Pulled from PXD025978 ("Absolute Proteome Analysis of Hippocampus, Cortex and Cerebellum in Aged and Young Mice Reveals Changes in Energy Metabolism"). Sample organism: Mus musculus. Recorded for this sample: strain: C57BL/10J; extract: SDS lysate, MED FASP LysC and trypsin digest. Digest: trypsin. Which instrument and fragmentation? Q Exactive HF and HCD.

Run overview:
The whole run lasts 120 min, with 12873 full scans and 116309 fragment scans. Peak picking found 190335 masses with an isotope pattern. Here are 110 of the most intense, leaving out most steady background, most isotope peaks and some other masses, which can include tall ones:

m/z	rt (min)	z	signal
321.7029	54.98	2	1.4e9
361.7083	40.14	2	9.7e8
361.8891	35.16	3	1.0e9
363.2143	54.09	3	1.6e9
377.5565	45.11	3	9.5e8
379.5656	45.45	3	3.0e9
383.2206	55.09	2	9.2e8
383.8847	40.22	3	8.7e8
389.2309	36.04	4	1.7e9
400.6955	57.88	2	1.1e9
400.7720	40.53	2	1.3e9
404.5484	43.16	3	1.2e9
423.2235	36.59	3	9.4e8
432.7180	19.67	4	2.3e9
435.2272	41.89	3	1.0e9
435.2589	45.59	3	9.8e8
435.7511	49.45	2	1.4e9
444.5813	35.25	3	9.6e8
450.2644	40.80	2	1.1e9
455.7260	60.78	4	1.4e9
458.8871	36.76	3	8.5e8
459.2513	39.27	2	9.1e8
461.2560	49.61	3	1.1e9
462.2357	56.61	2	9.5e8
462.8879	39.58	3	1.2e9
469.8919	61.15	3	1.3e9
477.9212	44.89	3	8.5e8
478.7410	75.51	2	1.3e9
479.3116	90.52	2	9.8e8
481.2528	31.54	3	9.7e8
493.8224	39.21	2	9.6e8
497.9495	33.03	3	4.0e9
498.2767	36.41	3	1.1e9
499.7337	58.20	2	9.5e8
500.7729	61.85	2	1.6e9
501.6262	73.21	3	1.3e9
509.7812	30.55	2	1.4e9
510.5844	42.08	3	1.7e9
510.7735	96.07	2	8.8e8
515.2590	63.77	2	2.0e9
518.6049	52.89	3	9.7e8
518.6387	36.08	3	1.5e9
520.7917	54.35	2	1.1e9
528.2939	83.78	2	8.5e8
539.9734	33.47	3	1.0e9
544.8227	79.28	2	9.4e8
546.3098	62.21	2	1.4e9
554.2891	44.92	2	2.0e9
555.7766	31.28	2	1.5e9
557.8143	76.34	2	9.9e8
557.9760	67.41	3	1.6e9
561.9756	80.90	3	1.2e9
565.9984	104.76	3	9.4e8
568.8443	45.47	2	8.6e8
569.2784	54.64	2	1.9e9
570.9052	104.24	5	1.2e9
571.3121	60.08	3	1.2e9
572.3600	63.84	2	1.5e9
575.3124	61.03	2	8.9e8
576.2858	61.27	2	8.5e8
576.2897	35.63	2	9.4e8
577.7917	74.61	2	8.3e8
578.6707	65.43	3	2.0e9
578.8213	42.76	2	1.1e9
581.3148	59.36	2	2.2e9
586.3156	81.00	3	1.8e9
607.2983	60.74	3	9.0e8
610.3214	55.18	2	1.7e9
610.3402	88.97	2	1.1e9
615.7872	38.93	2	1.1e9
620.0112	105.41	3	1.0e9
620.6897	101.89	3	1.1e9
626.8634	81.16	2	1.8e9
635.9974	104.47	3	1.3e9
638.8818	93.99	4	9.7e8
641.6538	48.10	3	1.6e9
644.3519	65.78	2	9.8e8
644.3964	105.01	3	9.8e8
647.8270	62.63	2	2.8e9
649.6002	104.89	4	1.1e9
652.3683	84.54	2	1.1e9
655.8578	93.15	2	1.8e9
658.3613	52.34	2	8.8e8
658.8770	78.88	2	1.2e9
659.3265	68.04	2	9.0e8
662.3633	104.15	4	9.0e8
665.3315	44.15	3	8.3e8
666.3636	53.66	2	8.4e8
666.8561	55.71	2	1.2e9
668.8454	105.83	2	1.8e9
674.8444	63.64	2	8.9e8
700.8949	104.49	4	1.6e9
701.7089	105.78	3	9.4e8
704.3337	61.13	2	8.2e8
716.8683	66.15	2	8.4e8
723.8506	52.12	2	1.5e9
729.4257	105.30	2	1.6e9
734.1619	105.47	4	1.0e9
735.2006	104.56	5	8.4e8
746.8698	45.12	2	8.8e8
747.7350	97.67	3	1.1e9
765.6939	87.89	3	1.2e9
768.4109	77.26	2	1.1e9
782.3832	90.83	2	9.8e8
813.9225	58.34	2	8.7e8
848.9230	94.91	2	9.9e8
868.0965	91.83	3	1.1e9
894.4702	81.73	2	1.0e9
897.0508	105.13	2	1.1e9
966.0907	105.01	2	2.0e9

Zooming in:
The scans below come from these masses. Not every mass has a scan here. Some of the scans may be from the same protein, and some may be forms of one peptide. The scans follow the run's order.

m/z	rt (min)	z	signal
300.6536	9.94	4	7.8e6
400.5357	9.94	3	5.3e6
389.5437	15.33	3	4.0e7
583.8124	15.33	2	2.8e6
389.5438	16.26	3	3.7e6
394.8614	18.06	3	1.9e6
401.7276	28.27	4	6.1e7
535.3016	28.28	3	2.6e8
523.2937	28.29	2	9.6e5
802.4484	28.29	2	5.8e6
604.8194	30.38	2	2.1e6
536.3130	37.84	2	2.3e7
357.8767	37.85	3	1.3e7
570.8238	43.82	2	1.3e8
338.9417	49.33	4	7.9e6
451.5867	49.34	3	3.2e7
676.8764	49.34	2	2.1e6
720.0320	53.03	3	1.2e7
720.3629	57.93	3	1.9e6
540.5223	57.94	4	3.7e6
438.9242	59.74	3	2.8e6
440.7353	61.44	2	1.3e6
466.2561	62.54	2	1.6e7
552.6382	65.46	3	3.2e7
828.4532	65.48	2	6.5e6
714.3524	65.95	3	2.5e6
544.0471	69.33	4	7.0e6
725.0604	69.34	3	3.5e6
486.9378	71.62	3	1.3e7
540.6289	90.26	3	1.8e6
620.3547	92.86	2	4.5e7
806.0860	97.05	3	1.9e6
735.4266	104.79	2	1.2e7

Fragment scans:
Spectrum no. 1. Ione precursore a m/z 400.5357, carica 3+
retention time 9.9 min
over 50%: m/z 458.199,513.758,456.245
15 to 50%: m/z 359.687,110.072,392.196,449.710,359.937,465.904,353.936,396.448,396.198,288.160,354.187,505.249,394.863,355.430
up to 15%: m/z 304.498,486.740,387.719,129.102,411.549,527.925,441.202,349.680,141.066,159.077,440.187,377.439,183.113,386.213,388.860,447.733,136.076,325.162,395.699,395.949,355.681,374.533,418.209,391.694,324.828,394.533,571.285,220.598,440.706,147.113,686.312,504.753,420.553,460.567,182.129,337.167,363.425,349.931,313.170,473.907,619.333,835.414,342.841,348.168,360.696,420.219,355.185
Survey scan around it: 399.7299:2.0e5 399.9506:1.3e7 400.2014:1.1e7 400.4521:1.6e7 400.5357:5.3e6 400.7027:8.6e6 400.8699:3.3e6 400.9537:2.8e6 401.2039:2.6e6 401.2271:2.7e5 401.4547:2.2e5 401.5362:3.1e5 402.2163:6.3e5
Candidate: QVHDTNMRAK
Assignment confidence: fairly high
What each peak is: 147.11 (y1), 619.33 (y5), 360.70 (y6^2), 835.41 (y7), 418.21 (y7^2), 486.74 (y8^2), 324.83 (y8^3), 129.10 (y1-H2O), 348.17 (b3-NH3), 394.53 (precursor-H2O^3), 394.86 (precursor-NH3^3), 110.07 (H immonium), 325.16 (y8^3 13C)

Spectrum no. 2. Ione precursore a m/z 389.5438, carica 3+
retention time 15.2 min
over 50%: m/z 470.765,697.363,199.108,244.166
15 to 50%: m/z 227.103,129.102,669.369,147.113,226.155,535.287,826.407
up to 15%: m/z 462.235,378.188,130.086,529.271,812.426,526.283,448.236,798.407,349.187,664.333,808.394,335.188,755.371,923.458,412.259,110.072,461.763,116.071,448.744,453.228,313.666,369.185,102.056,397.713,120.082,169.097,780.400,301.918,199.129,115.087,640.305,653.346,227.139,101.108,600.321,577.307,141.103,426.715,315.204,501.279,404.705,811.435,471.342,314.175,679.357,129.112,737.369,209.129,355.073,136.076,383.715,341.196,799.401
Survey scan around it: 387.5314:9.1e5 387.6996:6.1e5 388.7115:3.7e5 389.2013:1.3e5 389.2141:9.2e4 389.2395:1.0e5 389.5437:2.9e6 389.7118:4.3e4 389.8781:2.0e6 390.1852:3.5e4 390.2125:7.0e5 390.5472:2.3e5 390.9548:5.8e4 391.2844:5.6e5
Candidate: PEPSRSTPAPK
Assignment confidence: high
What each peak is: 147.11 (y1), 244.17 (y2), 315.20 (y3), 412.26 (y4), 470.77 (y9^2), 535.29 (y10^2), 227.10 (b2), 755.37 (b7), 378.19 (b7^2), 426.72 (b8^2), 923.46 (b9), 462.24 (b9^2), 129.10 (y1-H2O), 130.09 (y1-NH3), 226.16 (y2-H2O), 227.14 (y2-NH3), 461.76 (y9-H2O^2), 526.28 (y10-H2O^2), 369.19 (b7-H2O^2), 453.23 (b9-H2O^2), 199.11 (a2), 141.10 (int. PA-CO), 169.10 (int. PA), 341.20 (int. PSR), 529.27 (int. PSRST), 101.11 (K immonium), 102.06 (E immonium), 129.11 (R immonium)

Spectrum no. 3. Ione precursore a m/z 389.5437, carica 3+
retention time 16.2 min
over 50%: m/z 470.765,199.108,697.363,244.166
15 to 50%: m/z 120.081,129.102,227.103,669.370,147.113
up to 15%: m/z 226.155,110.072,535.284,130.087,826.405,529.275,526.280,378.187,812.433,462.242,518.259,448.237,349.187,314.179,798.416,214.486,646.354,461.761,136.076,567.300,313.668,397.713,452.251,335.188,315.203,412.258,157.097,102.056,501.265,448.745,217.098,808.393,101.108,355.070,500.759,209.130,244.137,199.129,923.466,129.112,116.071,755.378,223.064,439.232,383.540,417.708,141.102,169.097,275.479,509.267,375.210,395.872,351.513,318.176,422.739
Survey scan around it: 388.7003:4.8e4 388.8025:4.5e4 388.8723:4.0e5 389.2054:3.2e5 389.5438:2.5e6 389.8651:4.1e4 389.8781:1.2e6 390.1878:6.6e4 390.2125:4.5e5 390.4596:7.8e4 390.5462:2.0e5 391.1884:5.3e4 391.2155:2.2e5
The same precursor as scan 2. Recurring here: that scan's b9, b9^2, y1, y2, y3, y4, y9^2 and y10^2.
Candidate: PEPSRSTPAPK
Assignment confidence: high
What each peak is: 147.11 (y1), 244.17 (y2), 315.20 (y3), 412.26 (y4), 470.77 (y9^2), 314.18 (y9^3), 535.28 (y10^2), 227.10 (b2), 567.30 (b5), 755.38 (b7), 378.19 (b7^2), 923.47 (b9), 462.24 (b9^2), 129.10 (y1-H2O), 130.09 (y1-NH3), 226.16 (y2-H2O), 461.76 (y9-H2O^2), 526.28 (y10-H2O^2), 417.71 (b8-H2O^2), 199.11 (a2), 383.54 (precursor-H2O^3), 141.10 (int. PA-CO), 169.10 (int. PA), 529.28 (int. PSRST), 101.11 (K immonium), 102.06 (E immonium), 129.11 (R immonium)

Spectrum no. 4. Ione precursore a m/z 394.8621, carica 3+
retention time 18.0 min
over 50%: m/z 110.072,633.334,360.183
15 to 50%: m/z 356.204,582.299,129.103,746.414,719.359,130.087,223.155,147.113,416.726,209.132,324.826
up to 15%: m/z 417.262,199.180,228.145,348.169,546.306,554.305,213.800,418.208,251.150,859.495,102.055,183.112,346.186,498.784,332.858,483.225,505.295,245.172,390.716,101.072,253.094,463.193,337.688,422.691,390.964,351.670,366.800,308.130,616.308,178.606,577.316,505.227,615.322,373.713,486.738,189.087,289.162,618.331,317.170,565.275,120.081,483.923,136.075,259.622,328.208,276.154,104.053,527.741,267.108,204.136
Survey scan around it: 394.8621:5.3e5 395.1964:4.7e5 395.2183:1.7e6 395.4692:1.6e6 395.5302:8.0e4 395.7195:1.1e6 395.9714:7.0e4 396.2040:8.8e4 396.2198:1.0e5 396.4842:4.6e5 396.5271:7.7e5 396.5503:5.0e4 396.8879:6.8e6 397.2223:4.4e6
Compared with scan 1, this peptide measures about 17.02 Da lighter. Recurring here: that scan's y1, y7^2, y8^2 and y8^3.
Candidate: [Gln->pyro-Glu]-QVHDTNMRAK
Assignment confidence: high
What each peak is: 147.11 (y1), 505.30 (y4), 418.21 (y7^2), 486.74 (y8^2), 324.83 (y8^3), 348.17 (b3), 463.19 (b4), 483.23 (b8^2), 129.10 (y1-H2O), 130.09 (y1-NH3), 183.11 (a2), 101.07 (Q immonium), 104.05 (M immonium), 110.07 (H immonium)

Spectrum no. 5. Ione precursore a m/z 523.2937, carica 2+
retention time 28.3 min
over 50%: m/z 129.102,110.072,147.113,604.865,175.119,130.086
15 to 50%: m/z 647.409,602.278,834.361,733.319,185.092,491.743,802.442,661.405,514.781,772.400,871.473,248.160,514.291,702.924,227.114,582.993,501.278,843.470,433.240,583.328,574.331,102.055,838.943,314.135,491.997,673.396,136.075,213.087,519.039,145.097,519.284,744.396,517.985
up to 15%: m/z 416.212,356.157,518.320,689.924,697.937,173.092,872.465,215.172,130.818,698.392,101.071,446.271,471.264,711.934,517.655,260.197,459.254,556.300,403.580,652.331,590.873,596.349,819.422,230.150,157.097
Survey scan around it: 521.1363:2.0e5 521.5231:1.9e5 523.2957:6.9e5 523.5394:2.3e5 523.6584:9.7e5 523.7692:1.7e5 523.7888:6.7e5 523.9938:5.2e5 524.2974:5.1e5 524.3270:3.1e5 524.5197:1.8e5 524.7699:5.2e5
Candidate: SREVQTAVR
Assignment confidence: high
What each peak is: 175.12 (y1), 446.27 (y4), 574.33 (y5), 673.40 (y6), 802.44 (y7), 772.40 (b7), 871.47 (b8), 471.26 (y8-NH3^2), 227.11 (b2-NH3), 356.16 (b3-NH3), 744.40 (a7), 843.47 (a8), 514.29 (precursor-H2O^2), 514.78 (precursor-NH3^2), 101.07 (Q immonium), 102.06 (E immonium)

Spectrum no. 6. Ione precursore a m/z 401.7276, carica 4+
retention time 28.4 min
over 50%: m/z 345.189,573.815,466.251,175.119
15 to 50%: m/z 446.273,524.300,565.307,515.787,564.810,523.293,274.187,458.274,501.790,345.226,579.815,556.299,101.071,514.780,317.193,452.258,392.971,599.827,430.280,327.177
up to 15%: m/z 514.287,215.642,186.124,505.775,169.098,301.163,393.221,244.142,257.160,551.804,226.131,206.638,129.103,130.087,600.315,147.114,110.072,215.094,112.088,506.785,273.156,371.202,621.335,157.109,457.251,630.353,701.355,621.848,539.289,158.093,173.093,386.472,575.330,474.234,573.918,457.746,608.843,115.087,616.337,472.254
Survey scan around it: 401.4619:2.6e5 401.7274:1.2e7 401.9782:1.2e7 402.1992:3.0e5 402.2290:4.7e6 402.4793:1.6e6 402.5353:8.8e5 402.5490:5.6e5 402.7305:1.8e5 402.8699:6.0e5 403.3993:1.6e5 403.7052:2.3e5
Candidate: RSTITSREVQTAVR
Assignment confidence: high
What each peak is: 175.12 (y1), 274.19 (y2), 345.23 (y3), 446.27 (y4), 523.29 (y9^2), 573.82 (y10^2), 630.35 (y11^2), 244.14 (b2), 345.19 (b3), 458.27 (b4), 466.25 (b8^2), 515.79 (b9^2), 579.82 (b10^2), 157.11 (y1-H2O), 158.09 (y1-NH3), 257.16 (y2-NH3), 514.29 (y9-H2O^2), 514.78 (y9-NH3^2), 564.81 (y10-H2O^2), 565.31 (y10-NH3^2), 621.85 (y11-NH3^2), 226.13 (b2-H2O), 327.18 (b3-H2O), 393.22 (b7-NH3^2), 457.25 (b8-H2O^2), 506.79 (b9-H2O^2), 621.34 (b11-H2O^2), 317.19 (a3), 430.28 (a4), 173.09 (int. TA), 472.25 (int. SREV), 474.23 (int. TSRE), 101.07 (Q immonium), 112.09 (R-NH3 immonium)

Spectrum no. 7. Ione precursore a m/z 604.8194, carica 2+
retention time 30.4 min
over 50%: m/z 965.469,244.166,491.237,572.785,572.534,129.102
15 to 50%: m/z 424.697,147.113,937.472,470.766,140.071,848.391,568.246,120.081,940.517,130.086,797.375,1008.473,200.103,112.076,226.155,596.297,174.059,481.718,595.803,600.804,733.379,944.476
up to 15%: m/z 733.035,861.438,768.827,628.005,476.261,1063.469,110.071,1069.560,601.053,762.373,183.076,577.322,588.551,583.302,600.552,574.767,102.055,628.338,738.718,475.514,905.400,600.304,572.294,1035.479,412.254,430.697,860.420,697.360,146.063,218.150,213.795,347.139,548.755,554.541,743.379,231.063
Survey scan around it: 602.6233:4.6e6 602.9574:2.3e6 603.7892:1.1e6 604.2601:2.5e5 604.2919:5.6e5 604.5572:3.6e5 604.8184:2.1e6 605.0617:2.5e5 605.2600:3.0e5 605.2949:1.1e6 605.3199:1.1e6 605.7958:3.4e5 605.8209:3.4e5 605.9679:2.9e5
Against scan 2, this peptide measures about 42.01 Da heavier. Shared peaks include scan 2's y1, y2, y4 and y9^2. Shifted by that mass: that scan's b7 to 797.38, b9 to 965.47.
Candidate: [Acetyl]-PEPSRSTPAPK
Assignment confidence: high
What each peak is: 147.11 (y1), 244.17 (y2), 412.25 (y4), 940.52 (y9), 470.77 (y9^2), 1069.56 (y10), 140.07 (b1), 797.38 (b7), 965.47 (b9), 129.10 (y1-H2O), 130.09 (y1-NH3), 226.16 (y2-H2O), 583.30 (y6-NH3), 112.08 (a1), 937.47 (a9), 595.80 (precursor-H2O^2), 596.30 (precursor-NH3^2), 102.06 (E immonium)

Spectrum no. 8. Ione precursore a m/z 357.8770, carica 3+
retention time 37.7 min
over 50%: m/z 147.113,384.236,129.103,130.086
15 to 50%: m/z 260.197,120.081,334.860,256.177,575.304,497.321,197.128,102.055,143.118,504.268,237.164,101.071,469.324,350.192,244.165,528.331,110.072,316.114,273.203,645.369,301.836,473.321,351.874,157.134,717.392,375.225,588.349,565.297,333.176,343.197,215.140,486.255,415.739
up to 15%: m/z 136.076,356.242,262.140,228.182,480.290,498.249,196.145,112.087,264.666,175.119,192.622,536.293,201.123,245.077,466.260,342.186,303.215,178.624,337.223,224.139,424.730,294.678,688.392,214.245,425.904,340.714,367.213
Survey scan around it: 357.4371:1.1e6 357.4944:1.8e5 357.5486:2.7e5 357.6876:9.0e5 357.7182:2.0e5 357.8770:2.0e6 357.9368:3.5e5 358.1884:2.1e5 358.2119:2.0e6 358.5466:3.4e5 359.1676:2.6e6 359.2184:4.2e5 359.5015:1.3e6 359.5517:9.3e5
Candidate: RVQLAEDLK
Assignment confidence: high
What each peak is: 147.11 (y1), 260.20 (y2), 375.23 (y3), 504.27 (y4), 575.30 (y5), 688.39 (y6), 256.18 (b2), 384.24 (b3), 192.62 (b3^2), 497.32 (b4), 129.10 (y1-H2O), 130.09 (y1-NH3), 486.26 (y4-H2O), 120.08 (b2-NH3^2), 367.21 (b3-NH3), 480.29 (b4-NH3), 228.18 (a2), 356.24 (a3), 469.32 (a4), 351.87 (precursor-H2O^3), 245.08 (int. ED), 316.11 (int. AED), 101.07 (Q immonium), 102.06 (E immonium), 112.09 (R-NH3 immonium)

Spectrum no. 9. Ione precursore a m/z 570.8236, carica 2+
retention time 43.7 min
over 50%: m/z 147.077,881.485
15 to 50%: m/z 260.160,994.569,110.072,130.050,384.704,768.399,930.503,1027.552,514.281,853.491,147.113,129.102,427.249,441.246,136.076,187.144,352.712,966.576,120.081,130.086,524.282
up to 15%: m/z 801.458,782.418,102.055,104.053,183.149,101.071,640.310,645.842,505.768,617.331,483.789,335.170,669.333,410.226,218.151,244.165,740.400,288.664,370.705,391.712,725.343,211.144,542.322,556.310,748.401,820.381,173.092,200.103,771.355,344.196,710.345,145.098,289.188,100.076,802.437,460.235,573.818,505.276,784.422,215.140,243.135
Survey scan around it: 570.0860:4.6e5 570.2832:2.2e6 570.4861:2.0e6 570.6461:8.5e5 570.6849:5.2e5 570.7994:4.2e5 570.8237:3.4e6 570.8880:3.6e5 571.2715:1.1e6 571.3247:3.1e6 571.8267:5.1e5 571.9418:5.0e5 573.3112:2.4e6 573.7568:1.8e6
Candidate: LPETRGQVLQ
Assignment confidence: high
What each peak is: 147.08 (y1), 260.16 (y2), 801.46 (y7), 930.50 (y8), 1027.55 (y9), 514.28 (y9^2), 211.14 (b2), 782.42 (b7), 391.71 (b7^2), 881.49 (b8), 441.25 (b8^2), 994.57 (b9), 130.05 (y1-NH3), 243.14 (y2-NH3), 505.28 (y9-H2O^2), 505.77 (y9-NH3^2), 183.15 (a2), 853.49 (a8), 966.58 (a9), 669.33 (int. PETRGQ), 101.07 (Q immonium), 102.06 (E immonium)

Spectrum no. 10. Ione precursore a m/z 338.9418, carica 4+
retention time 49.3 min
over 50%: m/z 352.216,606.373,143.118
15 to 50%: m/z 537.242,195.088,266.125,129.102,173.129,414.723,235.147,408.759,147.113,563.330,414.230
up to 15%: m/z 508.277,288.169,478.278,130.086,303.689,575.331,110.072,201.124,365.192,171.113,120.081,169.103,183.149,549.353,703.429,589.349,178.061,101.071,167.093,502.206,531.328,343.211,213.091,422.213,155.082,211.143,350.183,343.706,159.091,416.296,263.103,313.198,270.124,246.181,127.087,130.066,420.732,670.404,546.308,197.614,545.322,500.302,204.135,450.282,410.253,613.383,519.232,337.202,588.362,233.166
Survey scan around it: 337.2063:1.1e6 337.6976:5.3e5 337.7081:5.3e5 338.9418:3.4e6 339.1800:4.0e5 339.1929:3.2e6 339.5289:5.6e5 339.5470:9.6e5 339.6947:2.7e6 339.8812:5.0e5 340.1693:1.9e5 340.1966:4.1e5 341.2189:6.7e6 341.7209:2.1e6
Candidate: GHAVGDIPGVRFK
Assignment confidence: high
What each peak is: 147.11 (y1), 450.28 (y3), 549.35 (y4), 606.37 (y5), 303.69 (y5^2), 703.43 (y6), 352.22 (y6^2), 235.15 (y6^3), 408.76 (y7^2), 195.09 (b2), 266.13 (b3), 365.19 (b4), 422.21 (b5), 537.24 (b6), 129.10 (y1-H2O), 130.09 (y1-NH3), 589.35 (y5-NH3), 343.71 (y6-NH3^2), 519.23 (b6-H2O), 167.09 (a2), 127.09 (int. PG-CO), 143.12 (int. AV-CO), 155.08 (int. PG), 171.11 (int. AV), 183.15 (int. IP-CO), 211.14 (int. IP), 313.20 (int. GVR), 410.25 (int. PGVR), 110.07 (H immonium), 120.08 (F immonium)

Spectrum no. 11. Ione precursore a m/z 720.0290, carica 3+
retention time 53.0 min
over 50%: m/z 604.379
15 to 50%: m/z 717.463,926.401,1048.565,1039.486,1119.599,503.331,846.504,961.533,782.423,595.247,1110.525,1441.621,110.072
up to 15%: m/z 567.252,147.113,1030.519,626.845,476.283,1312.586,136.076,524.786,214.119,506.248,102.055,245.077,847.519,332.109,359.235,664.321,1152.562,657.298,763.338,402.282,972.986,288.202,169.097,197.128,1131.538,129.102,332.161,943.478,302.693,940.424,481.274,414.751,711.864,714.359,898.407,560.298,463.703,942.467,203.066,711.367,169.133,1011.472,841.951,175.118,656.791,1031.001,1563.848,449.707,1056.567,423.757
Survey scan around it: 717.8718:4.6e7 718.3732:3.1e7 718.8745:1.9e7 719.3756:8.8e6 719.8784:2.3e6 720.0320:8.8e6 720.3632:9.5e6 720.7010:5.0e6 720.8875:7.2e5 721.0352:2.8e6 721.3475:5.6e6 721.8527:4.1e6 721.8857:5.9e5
Candidate: VNDEHPAYLASDEITTVRK
Assignment confidence: high
What each peak is: 147.11 (y1), 402.28 (y3), 503.33 (y4), 604.38 (y5), 302.69 (y5^2), 717.46 (y6), 359.24 (y6^2), 846.50 (y7), 423.76 (y7^2), 961.53 (y8), 481.27 (y8^2), 1048.57 (y9), 524.79 (y9^2), 1119.60 (y10), 1563.85 (y14), 782.42 (y14^2), 972.99 (y17^2), 214.12 (b2), 595.25 (b5), 763.34 (b7), 926.40 (b8), 463.70 (b8^2), 1039.49 (b9), 1110.53 (b10), 1312.59 (b12), 656.79 (b12^2), 1441.62 (b13), 129.10 (y1-H2O), 414.75 (y7-H2O^2), 841.95 (y15-H2O^2), 567.25 (a5), 898.41 (a8), 714.36 (precursor-NH3^3), 169.10 (int. PA), 203.07 (int. SD), 245.08 (int. DE), 332.11 (int. SDE), 332.16 (int. PAY), 102.06 (E immonium), 110.07 (H immonium), 136.08 (Y immonium), 657.30 (b12^2 13C)

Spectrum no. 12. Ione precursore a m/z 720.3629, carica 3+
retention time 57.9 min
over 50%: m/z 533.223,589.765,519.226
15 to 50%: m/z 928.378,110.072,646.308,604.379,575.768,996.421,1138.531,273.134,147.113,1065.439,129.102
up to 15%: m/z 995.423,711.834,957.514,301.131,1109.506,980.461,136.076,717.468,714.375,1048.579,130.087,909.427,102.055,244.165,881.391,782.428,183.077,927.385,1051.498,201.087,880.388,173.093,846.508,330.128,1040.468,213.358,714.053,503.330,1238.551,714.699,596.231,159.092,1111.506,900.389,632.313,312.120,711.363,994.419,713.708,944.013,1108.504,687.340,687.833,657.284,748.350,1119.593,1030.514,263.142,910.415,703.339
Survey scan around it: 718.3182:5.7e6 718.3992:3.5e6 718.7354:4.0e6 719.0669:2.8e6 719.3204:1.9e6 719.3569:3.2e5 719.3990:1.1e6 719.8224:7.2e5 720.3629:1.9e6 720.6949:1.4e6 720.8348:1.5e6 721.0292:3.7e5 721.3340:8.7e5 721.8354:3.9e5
Relative to scan 11, the neutral mass is about 1.00 Da heavier. Shared peaks include scan 11's y1, y4, y5, y6, y7, y9, y10 and y14^2. Moved by the same mass, divided by the ion's charge: that scan's b8 to 927.39, b9 to 1040.47, b10 to 1111.51, b12^2 to 657.28.
Candidate: VN[Deamidated]DEHPAYLASDEITTVRK
Assignment confidence: high
What each peak is: 147.11 (y1), 503.33 (y4), 604.38 (y5), 717.47 (y6), 846.51 (y7), 1048.58 (y9), 1119.59 (y10), 782.43 (y14^2), 1030.51 (y18^2), 687.34 (y18^3), 330.13 (b3), 596.23 (b5), 927.39 (b8), 1040.47 (b9), 1111.51 (b10), 657.28 (b12^2), 129.10 (y1-H2O), 130.09 (y1-NH3), 312.12 (b3-H2O), 102.06 (E immonium), 110.07 (H immonium), 136.08 (Y immonium)

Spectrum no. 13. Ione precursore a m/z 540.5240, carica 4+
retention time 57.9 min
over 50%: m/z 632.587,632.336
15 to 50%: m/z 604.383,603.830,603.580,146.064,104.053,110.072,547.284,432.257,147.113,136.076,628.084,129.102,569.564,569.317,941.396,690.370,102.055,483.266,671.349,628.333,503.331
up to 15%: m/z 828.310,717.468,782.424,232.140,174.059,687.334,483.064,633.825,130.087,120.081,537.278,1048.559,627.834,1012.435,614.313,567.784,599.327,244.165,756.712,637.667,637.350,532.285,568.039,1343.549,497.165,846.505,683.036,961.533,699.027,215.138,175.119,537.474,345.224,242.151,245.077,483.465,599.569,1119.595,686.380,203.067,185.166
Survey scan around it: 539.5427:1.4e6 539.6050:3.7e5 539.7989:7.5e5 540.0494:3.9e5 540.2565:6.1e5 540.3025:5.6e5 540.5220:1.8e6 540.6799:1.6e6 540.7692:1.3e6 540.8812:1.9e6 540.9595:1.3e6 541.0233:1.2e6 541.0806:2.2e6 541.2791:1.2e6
The same neutral mass as scan 12, at another charge and at about the same time. Shared peaks include scan 12's y4, y5, y6, y7, y9, y10, y14^2 and y18^3.
Candidate: VN[Deamidated]DEHPAYLASDEITTVRK
Assignment confidence: medium
Competing matches: VNDEHPAYLASDEITTVRK as its M+1 isotope - very low
What each peak is, taking the likeliest candidate: 147.11 (y1), 503.33 (y4), 604.38 (y5), 717.47 (y6), 846.51 (y7), 961.53 (y8), 1048.56 (y9), 1119.60 (y10), 782.42 (y14^2), 687.33 (y18^3), 129.10 (y1-H2O), 130.09 (y1-NH3), 497.17 (int. N[Deamidated]DEH), 102.06 (E immonium), 110.07 (H immonium), 136.08 (Y immonium)

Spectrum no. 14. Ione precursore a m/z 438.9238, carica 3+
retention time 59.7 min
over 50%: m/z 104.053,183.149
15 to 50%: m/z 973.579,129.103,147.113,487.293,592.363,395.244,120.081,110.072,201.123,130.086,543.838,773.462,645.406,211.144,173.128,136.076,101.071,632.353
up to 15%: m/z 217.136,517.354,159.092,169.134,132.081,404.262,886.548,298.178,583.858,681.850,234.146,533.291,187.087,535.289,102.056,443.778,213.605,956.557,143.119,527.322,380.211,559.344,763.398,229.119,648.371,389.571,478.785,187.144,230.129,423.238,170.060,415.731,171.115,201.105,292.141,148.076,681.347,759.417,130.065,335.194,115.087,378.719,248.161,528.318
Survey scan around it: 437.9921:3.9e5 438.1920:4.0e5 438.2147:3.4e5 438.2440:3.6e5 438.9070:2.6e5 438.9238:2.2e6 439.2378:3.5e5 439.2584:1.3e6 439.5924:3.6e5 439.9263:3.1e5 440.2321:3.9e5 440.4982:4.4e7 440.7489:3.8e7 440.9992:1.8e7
Candidate: MPISLQQIRTK
Assignment confidence: high
What each peak is: 147.11 (y1), 248.16 (y2), 404.26 (y3), 645.41 (y5), 773.46 (y6), 886.55 (y7), 443.78 (y7^2), 973.58 (y8), 487.29 (y8^2), 543.84 (y9^2), 592.36 (y10^2), 395.24 (y10^3), 129.10 (y1-H2O), 130.09 (y1-NH3), 378.72 (y6-NH3^2), 956.56 (y8-NH3), 478.79 (y8-NH3^2), 201.11 (a2), 173.13 (int. IS-CO), 183.15 (int. PI-CO), 201.12 (int. IS), 211.14 (int. PI), 298.18 (int. PIS), 101.07 (Q immonium), 104.05 (M immonium)

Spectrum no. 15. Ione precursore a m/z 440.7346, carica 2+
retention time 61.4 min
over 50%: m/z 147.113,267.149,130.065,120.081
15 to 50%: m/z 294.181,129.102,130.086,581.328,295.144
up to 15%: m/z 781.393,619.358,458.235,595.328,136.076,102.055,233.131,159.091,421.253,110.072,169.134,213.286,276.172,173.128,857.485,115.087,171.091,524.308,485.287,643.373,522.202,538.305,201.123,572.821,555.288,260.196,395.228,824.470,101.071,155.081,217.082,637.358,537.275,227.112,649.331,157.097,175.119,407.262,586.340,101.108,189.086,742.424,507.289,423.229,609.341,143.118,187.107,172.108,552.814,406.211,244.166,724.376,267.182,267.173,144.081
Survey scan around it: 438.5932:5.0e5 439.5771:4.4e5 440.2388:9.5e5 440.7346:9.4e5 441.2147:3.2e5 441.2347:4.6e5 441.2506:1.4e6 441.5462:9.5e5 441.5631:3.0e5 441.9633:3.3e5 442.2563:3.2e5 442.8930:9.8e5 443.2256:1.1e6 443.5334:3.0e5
Candidate: VGDCVFIK
Assignment confidence: high
What each peak is: 147.11 (y1), 260.20 (y2), 407.26 (y3), 609.34 (y5), 724.38 (y6), 781.39 (y7), 157.10 (b2), 130.09 (y1-NH3), 129.10 (a2), 101.11 (K immonium), 120.08 (F immonium)

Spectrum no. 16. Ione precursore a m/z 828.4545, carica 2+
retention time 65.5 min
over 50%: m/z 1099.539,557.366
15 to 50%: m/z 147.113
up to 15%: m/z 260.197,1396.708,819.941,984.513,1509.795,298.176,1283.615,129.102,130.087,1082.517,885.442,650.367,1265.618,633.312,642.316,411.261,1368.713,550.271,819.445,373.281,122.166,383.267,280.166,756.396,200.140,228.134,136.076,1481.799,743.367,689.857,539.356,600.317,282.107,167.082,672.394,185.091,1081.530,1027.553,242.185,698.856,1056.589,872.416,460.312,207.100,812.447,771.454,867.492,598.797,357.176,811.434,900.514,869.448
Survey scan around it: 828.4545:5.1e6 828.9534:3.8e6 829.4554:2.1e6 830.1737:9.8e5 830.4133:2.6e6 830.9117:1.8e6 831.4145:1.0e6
Candidate: NLESRGVEVDPSLIK
Assignment confidence: high
What each peak is: 147.11 (y1), 260.20 (y2), 373.28 (y3), 460.31 (y4), 557.37 (y5), 672.39 (y6), 771.45 (y7), 900.51 (y8), 1056.59 (y10), 650.37 (y12^2), 228.13 (b2), 357.18 (b3), 600.32 (b5), 756.40 (b7), 885.44 (b8), 984.51 (b9), 1099.54 (b10), 550.27 (b10^2), 598.80 (b11^2), 1283.62 (b12), 642.32 (b12^2), 1396.71 (b13), 698.86 (b13^2), 1509.80 (b14), 129.10 (y1-H2O), 130.09 (y1-NH3), 242.19 (y2-H2O), 539.36 (y5-H2O), 1081.53 (b10-H2O), 1082.52 (b10-NH3), 1265.62 (b12-H2O), 633.31 (b12-H2O^2), 689.86 (b13-H2O^2), 200.14 (a2), 1368.71 (a13), 1481.80 (a14), 819.45 (precursor-H2O^2), 819.94 (precursor-NH3^2), 167.08 (int. PS-H2O), 185.09 (int. PS), 280.17 (int. PSL-H2O), 298.18 (int. PSL), 411.26 (int. PSLI)

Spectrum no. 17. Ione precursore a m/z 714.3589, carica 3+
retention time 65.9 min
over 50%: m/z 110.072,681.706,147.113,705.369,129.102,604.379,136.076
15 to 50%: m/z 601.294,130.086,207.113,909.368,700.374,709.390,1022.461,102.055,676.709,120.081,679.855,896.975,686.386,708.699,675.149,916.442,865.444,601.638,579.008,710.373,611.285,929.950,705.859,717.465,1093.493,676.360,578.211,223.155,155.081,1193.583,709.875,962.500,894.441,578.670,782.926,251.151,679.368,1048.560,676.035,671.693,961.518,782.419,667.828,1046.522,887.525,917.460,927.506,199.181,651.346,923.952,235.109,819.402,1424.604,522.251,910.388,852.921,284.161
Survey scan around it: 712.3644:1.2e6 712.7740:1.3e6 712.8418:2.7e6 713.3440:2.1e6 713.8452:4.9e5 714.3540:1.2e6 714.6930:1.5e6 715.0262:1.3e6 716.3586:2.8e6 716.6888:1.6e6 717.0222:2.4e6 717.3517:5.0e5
Candidate: VN[Ammonia-loss]DEHPAYLASDEITTVRK
Assignment confidence: very low
What each peak is: 147.11 (y1), 604.38 (y5), 717.47 (y6), 961.52 (y8), 1048.56 (y9), 782.42 (y14^2), 578.21 (b5), 909.37 (b8), 1022.46 (b9), 1093.49 (b10), 1424.60 (b13), 129.10 (y1-H2O), 130.09 (y1-NH3), 102.06 (E immonium), 110.07 (H immonium), 136.08 (Y immonium), 782.93 (y14^2 13C)

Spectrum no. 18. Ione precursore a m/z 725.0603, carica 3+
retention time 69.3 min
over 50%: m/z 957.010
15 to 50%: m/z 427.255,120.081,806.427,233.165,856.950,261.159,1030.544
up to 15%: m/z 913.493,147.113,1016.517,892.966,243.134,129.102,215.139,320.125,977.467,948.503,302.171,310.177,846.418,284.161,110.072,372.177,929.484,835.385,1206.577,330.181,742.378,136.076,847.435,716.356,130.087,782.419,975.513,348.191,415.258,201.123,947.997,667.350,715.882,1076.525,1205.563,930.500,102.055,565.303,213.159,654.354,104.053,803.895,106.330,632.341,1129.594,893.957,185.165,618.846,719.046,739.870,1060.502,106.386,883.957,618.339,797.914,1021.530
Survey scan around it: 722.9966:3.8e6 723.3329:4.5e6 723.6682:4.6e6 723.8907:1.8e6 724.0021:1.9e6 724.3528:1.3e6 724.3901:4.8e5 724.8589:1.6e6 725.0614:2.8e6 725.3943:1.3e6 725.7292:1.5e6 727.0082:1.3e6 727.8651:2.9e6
Candidate: LFSLTPAEVEQRREQLEK
Assignment confidence: fairly high
What each peak is: 147.11 (y1), 806.43 (y13^2), 856.95 (y14^2), 913.49 (y15^2), 957.01 (y16^2), 1030.54 (y17^2), 261.16 (b2), 348.19 (b3), 892.97 (b15^2), 129.10 (y1-H2O), 130.09 (y1-NH3), 797.91 (y13-NH3^2), 948.00 (y16-H2O^2), 948.50 (y16-NH3^2), 1021.53 (y17-H2O^2), 330.18 (b3-H2O), 883.96 (b15-H2O^2), 233.17 (a2), 201.12 (int. SL), 215.14 (int. LT), 284.16 (int. SLT-H2O), 302.17 (int. SLT), 102.06 (E immonium), 120.08 (F immonium)
Looks chimeric with: LEEVMAQLEEEK (2+, m/z 724.35): 243.13 (b2), 372.18 (b3), 846.42 (y7), 977.47 (y8), 1076.53 (y9)

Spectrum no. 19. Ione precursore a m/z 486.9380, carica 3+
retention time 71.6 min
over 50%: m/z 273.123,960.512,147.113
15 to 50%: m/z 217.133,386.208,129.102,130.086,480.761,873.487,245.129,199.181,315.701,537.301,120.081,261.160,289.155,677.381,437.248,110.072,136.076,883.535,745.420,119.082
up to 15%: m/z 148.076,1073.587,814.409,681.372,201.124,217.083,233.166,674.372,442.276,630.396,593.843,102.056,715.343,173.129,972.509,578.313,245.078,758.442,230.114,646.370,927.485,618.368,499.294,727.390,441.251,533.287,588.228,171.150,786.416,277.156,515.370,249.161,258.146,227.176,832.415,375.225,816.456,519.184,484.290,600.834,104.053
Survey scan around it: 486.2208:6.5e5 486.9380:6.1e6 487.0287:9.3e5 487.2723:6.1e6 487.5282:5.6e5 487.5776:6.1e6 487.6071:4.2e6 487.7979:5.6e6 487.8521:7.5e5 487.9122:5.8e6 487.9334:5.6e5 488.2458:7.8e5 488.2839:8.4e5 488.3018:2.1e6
Candidate: TQRLLHSEAYLK
Assignment confidence: medium
What each peak is: 147.11 (y1), 960.51 (y8), 480.76 (y8^2), 1073.59 (y9), 537.30 (y9^2), 230.11 (b2), 386.21 (b3), 499.29 (b4), 375.23 (b6^2), 129.10 (y1-H2O), 130.09 (y1-NH3), 102.06 (E immonium), 110.07 (H immonium), 136.08 (Y immonium)

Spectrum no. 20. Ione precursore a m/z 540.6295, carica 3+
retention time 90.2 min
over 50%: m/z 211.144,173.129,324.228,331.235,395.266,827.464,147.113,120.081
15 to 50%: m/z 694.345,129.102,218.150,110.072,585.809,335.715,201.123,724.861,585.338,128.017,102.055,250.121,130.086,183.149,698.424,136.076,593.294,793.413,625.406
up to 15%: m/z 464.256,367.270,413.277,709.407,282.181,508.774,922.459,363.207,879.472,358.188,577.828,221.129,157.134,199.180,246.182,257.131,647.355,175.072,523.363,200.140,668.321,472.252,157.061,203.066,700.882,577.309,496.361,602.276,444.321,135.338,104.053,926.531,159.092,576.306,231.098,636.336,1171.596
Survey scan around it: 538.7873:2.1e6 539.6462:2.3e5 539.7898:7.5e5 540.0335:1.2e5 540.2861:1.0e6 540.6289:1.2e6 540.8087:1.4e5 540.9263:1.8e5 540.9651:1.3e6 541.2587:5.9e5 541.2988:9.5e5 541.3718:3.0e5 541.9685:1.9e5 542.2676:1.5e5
Candidate: SDLRLIEVTETICK
Assignment confidence: high
What each peak is: 147.11 (y1), 250.12 (y2), 363.21 (y3), 464.26 (y4), 593.29 (y5), 694.35 (y6), 793.41 (y7), 922.46 (y8), 709.41 (y12^2), 203.07 (b2), 472.25 (b4), 585.34 (b5), 698.42 (b6), 827.46 (b7), 926.53 (b8), 129.10 (y1-H2O), 130.09 (y1-NH3), 175.07 (a2), 496.36 (int. LRLI), 102.06 (E immonium)

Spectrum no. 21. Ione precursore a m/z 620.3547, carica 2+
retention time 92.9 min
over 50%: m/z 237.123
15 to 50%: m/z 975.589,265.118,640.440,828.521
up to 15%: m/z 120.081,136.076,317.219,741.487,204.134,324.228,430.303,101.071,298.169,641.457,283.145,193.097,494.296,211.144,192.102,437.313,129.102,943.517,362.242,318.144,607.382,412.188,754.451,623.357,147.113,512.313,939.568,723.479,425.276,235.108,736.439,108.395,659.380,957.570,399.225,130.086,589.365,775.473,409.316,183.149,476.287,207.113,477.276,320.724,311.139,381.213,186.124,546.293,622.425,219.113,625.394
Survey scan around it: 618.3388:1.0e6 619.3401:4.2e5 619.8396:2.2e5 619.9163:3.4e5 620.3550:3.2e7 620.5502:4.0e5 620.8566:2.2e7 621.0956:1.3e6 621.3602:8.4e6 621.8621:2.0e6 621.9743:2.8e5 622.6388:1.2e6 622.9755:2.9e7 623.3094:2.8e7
Candidate: not identified

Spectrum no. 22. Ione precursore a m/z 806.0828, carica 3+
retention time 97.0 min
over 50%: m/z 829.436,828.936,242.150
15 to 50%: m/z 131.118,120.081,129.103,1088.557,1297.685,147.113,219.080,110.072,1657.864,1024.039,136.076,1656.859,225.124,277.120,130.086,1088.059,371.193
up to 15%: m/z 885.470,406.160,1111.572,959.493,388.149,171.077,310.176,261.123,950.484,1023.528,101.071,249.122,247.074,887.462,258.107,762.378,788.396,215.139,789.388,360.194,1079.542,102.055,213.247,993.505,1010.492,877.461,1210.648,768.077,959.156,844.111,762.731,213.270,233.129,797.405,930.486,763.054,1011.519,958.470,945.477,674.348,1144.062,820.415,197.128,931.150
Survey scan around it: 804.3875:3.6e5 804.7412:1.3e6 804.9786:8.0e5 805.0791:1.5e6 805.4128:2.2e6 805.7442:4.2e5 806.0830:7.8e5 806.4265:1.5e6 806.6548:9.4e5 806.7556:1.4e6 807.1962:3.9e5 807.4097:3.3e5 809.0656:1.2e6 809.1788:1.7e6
Candidate: LQEFELPYVSVTSLRSQEYK
Assignment confidence: fairly high
What each peak is: 147.11 (y1), 310.18 (y2), 1111.57 (y9), 1210.65 (y10), 1297.69 (y11), 1656.86 (y14), 828.94 (y14^2), 885.47 (y15^2), 1023.53 (y17^2), 1088.06 (y18^2), 242.15 (b2), 371.19 (b3), 129.10 (y1-H2O), 130.09 (y1-NH3), 993.51 (y8-NH3), 820.42 (y14-NH3^2), 1079.54 (y18-NH3^2), 225.12 (b2-NH3), 360.19 (int. PYV), 388.15 (int. EFE-H2O), 406.16 (int. EFE), 101.07 (Q immonium), 102.06 (E immonium), 120.08 (F immonium), 136.08 (Y immonium), 829.44 (y14^2 13C), 1024.04 (y17^2 13C), 1088.56 (y18^2 13C), 1657.86 (y14 13C)

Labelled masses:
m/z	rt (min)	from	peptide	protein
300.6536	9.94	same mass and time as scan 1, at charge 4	QVHDTNMRAK	Sv2a (or a close relative)
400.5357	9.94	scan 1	QVHDTNMRAK	Sv2a (or a close relative)
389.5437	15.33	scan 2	PEPSRSTPAPK	H2bu2
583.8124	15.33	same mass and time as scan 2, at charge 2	PEPSRSTPAPK	H2bu2
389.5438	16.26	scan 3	PEPSRSTPAPK	H2bu2
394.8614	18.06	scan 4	[Gln->pyro-Glu]-QVHDTNMRAK	Sv2a (or a close relative)
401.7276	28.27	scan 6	RSTITSREVQTAVR	H2bu2 (or a close relative)
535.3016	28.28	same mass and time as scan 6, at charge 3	RSTITSREVQTAVR	H2bu2 (or a close relative)
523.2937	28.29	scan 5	SREVQTAVR	H2bu2 (or a close relative)
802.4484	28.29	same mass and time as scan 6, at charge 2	RSTITSREVQTAVR	H2bu2 (or a close relative)
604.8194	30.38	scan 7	[Acetyl]-PEPSRSTPAPK	H2bu2
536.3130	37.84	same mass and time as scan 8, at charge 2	RVQLAEDLK	Opa1
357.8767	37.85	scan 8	RVQLAEDLK	Opa1
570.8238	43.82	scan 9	LPETRGQVLQ	Sv2a
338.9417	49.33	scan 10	GHAVGDIPGVRFK	Rps23
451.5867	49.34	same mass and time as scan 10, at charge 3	GHAVGDIPGVRFK	Rps23
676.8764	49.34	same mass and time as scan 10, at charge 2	GHAVGDIPGVRFK	Rps23
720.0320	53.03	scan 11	VNDEHPAYLASDEITTVRK	Opa1
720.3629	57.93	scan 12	VN[Deamidated]DEHPAYLASDEITTVRK	Opa1
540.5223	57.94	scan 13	VN[Deamidated]DEHPAYLASDEITTVRK (uncertain)	Opa1
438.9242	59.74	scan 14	MPISLQQIRTK	Pbrm1
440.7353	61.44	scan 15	VGDCVFIK	Pbrm1
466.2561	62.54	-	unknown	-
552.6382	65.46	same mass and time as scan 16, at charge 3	NLESRGVEVDPSLIK	Opa1
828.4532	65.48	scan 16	NLESRGVEVDPSLIK	Opa1
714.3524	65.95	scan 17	VN[Ammonia-loss]DEHPAYLASDEITTVRK (only a guess)	Opa1, if the peptide is right
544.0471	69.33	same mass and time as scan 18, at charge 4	LFSLTPAEVEQRREQLEK	Snx17
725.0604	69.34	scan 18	LFSLTPAEVEQRREQLEK	Snx17
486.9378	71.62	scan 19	TQRLLHSEAYLK (uncertain)	Pbrm1, if the peptide is right
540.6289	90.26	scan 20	SDLRLIEVTETICK	Cnpy3
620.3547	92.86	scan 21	unknown	-
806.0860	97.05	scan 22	LQEFELPYVSVTSLRSQEYK	Snx17
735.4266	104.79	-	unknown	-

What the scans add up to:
- Scans 1, 4 and 9: 2 peptides of Synaptic vesicle glycoprotein 2A (Sv2a, Q9JIS5). These scans cover residues 376-385 and 733-742 of its 742 residues. 1 of the peptides could also come from a close relative.
- Scans 2, 3, 5, 6 and 7: 3 peptides of H2B.U histone 2 (H2bu2, Q9D2U9). These scans cover residues 2-12 and 87-100 of its 126 residues. 2 of the peptides could also come from a close relative.
- Scans 8, 11, 12, 13 and 16: 3 peptides of Dynamin-like GTPase OPA1, mitochondrial (Opa1, P58281). These scans cover residues 801-834 and 932-940 of its 960 residues. Scan 17 may belong here too.
- Scans 14 and 15: 2 peptides of Protein polybromo-1 (Pbrm1, Q8BSQ9). These scans cover residues 426-436 and 1160-1167 of its 1634 residues. Scan 19 may belong here too.
- Scans 18 and 22: 2 peptides of Sorting nexin-17 (Snx17, Q8BVL3). These scans cover residues 64-81 and 179-198 of its 470 residues.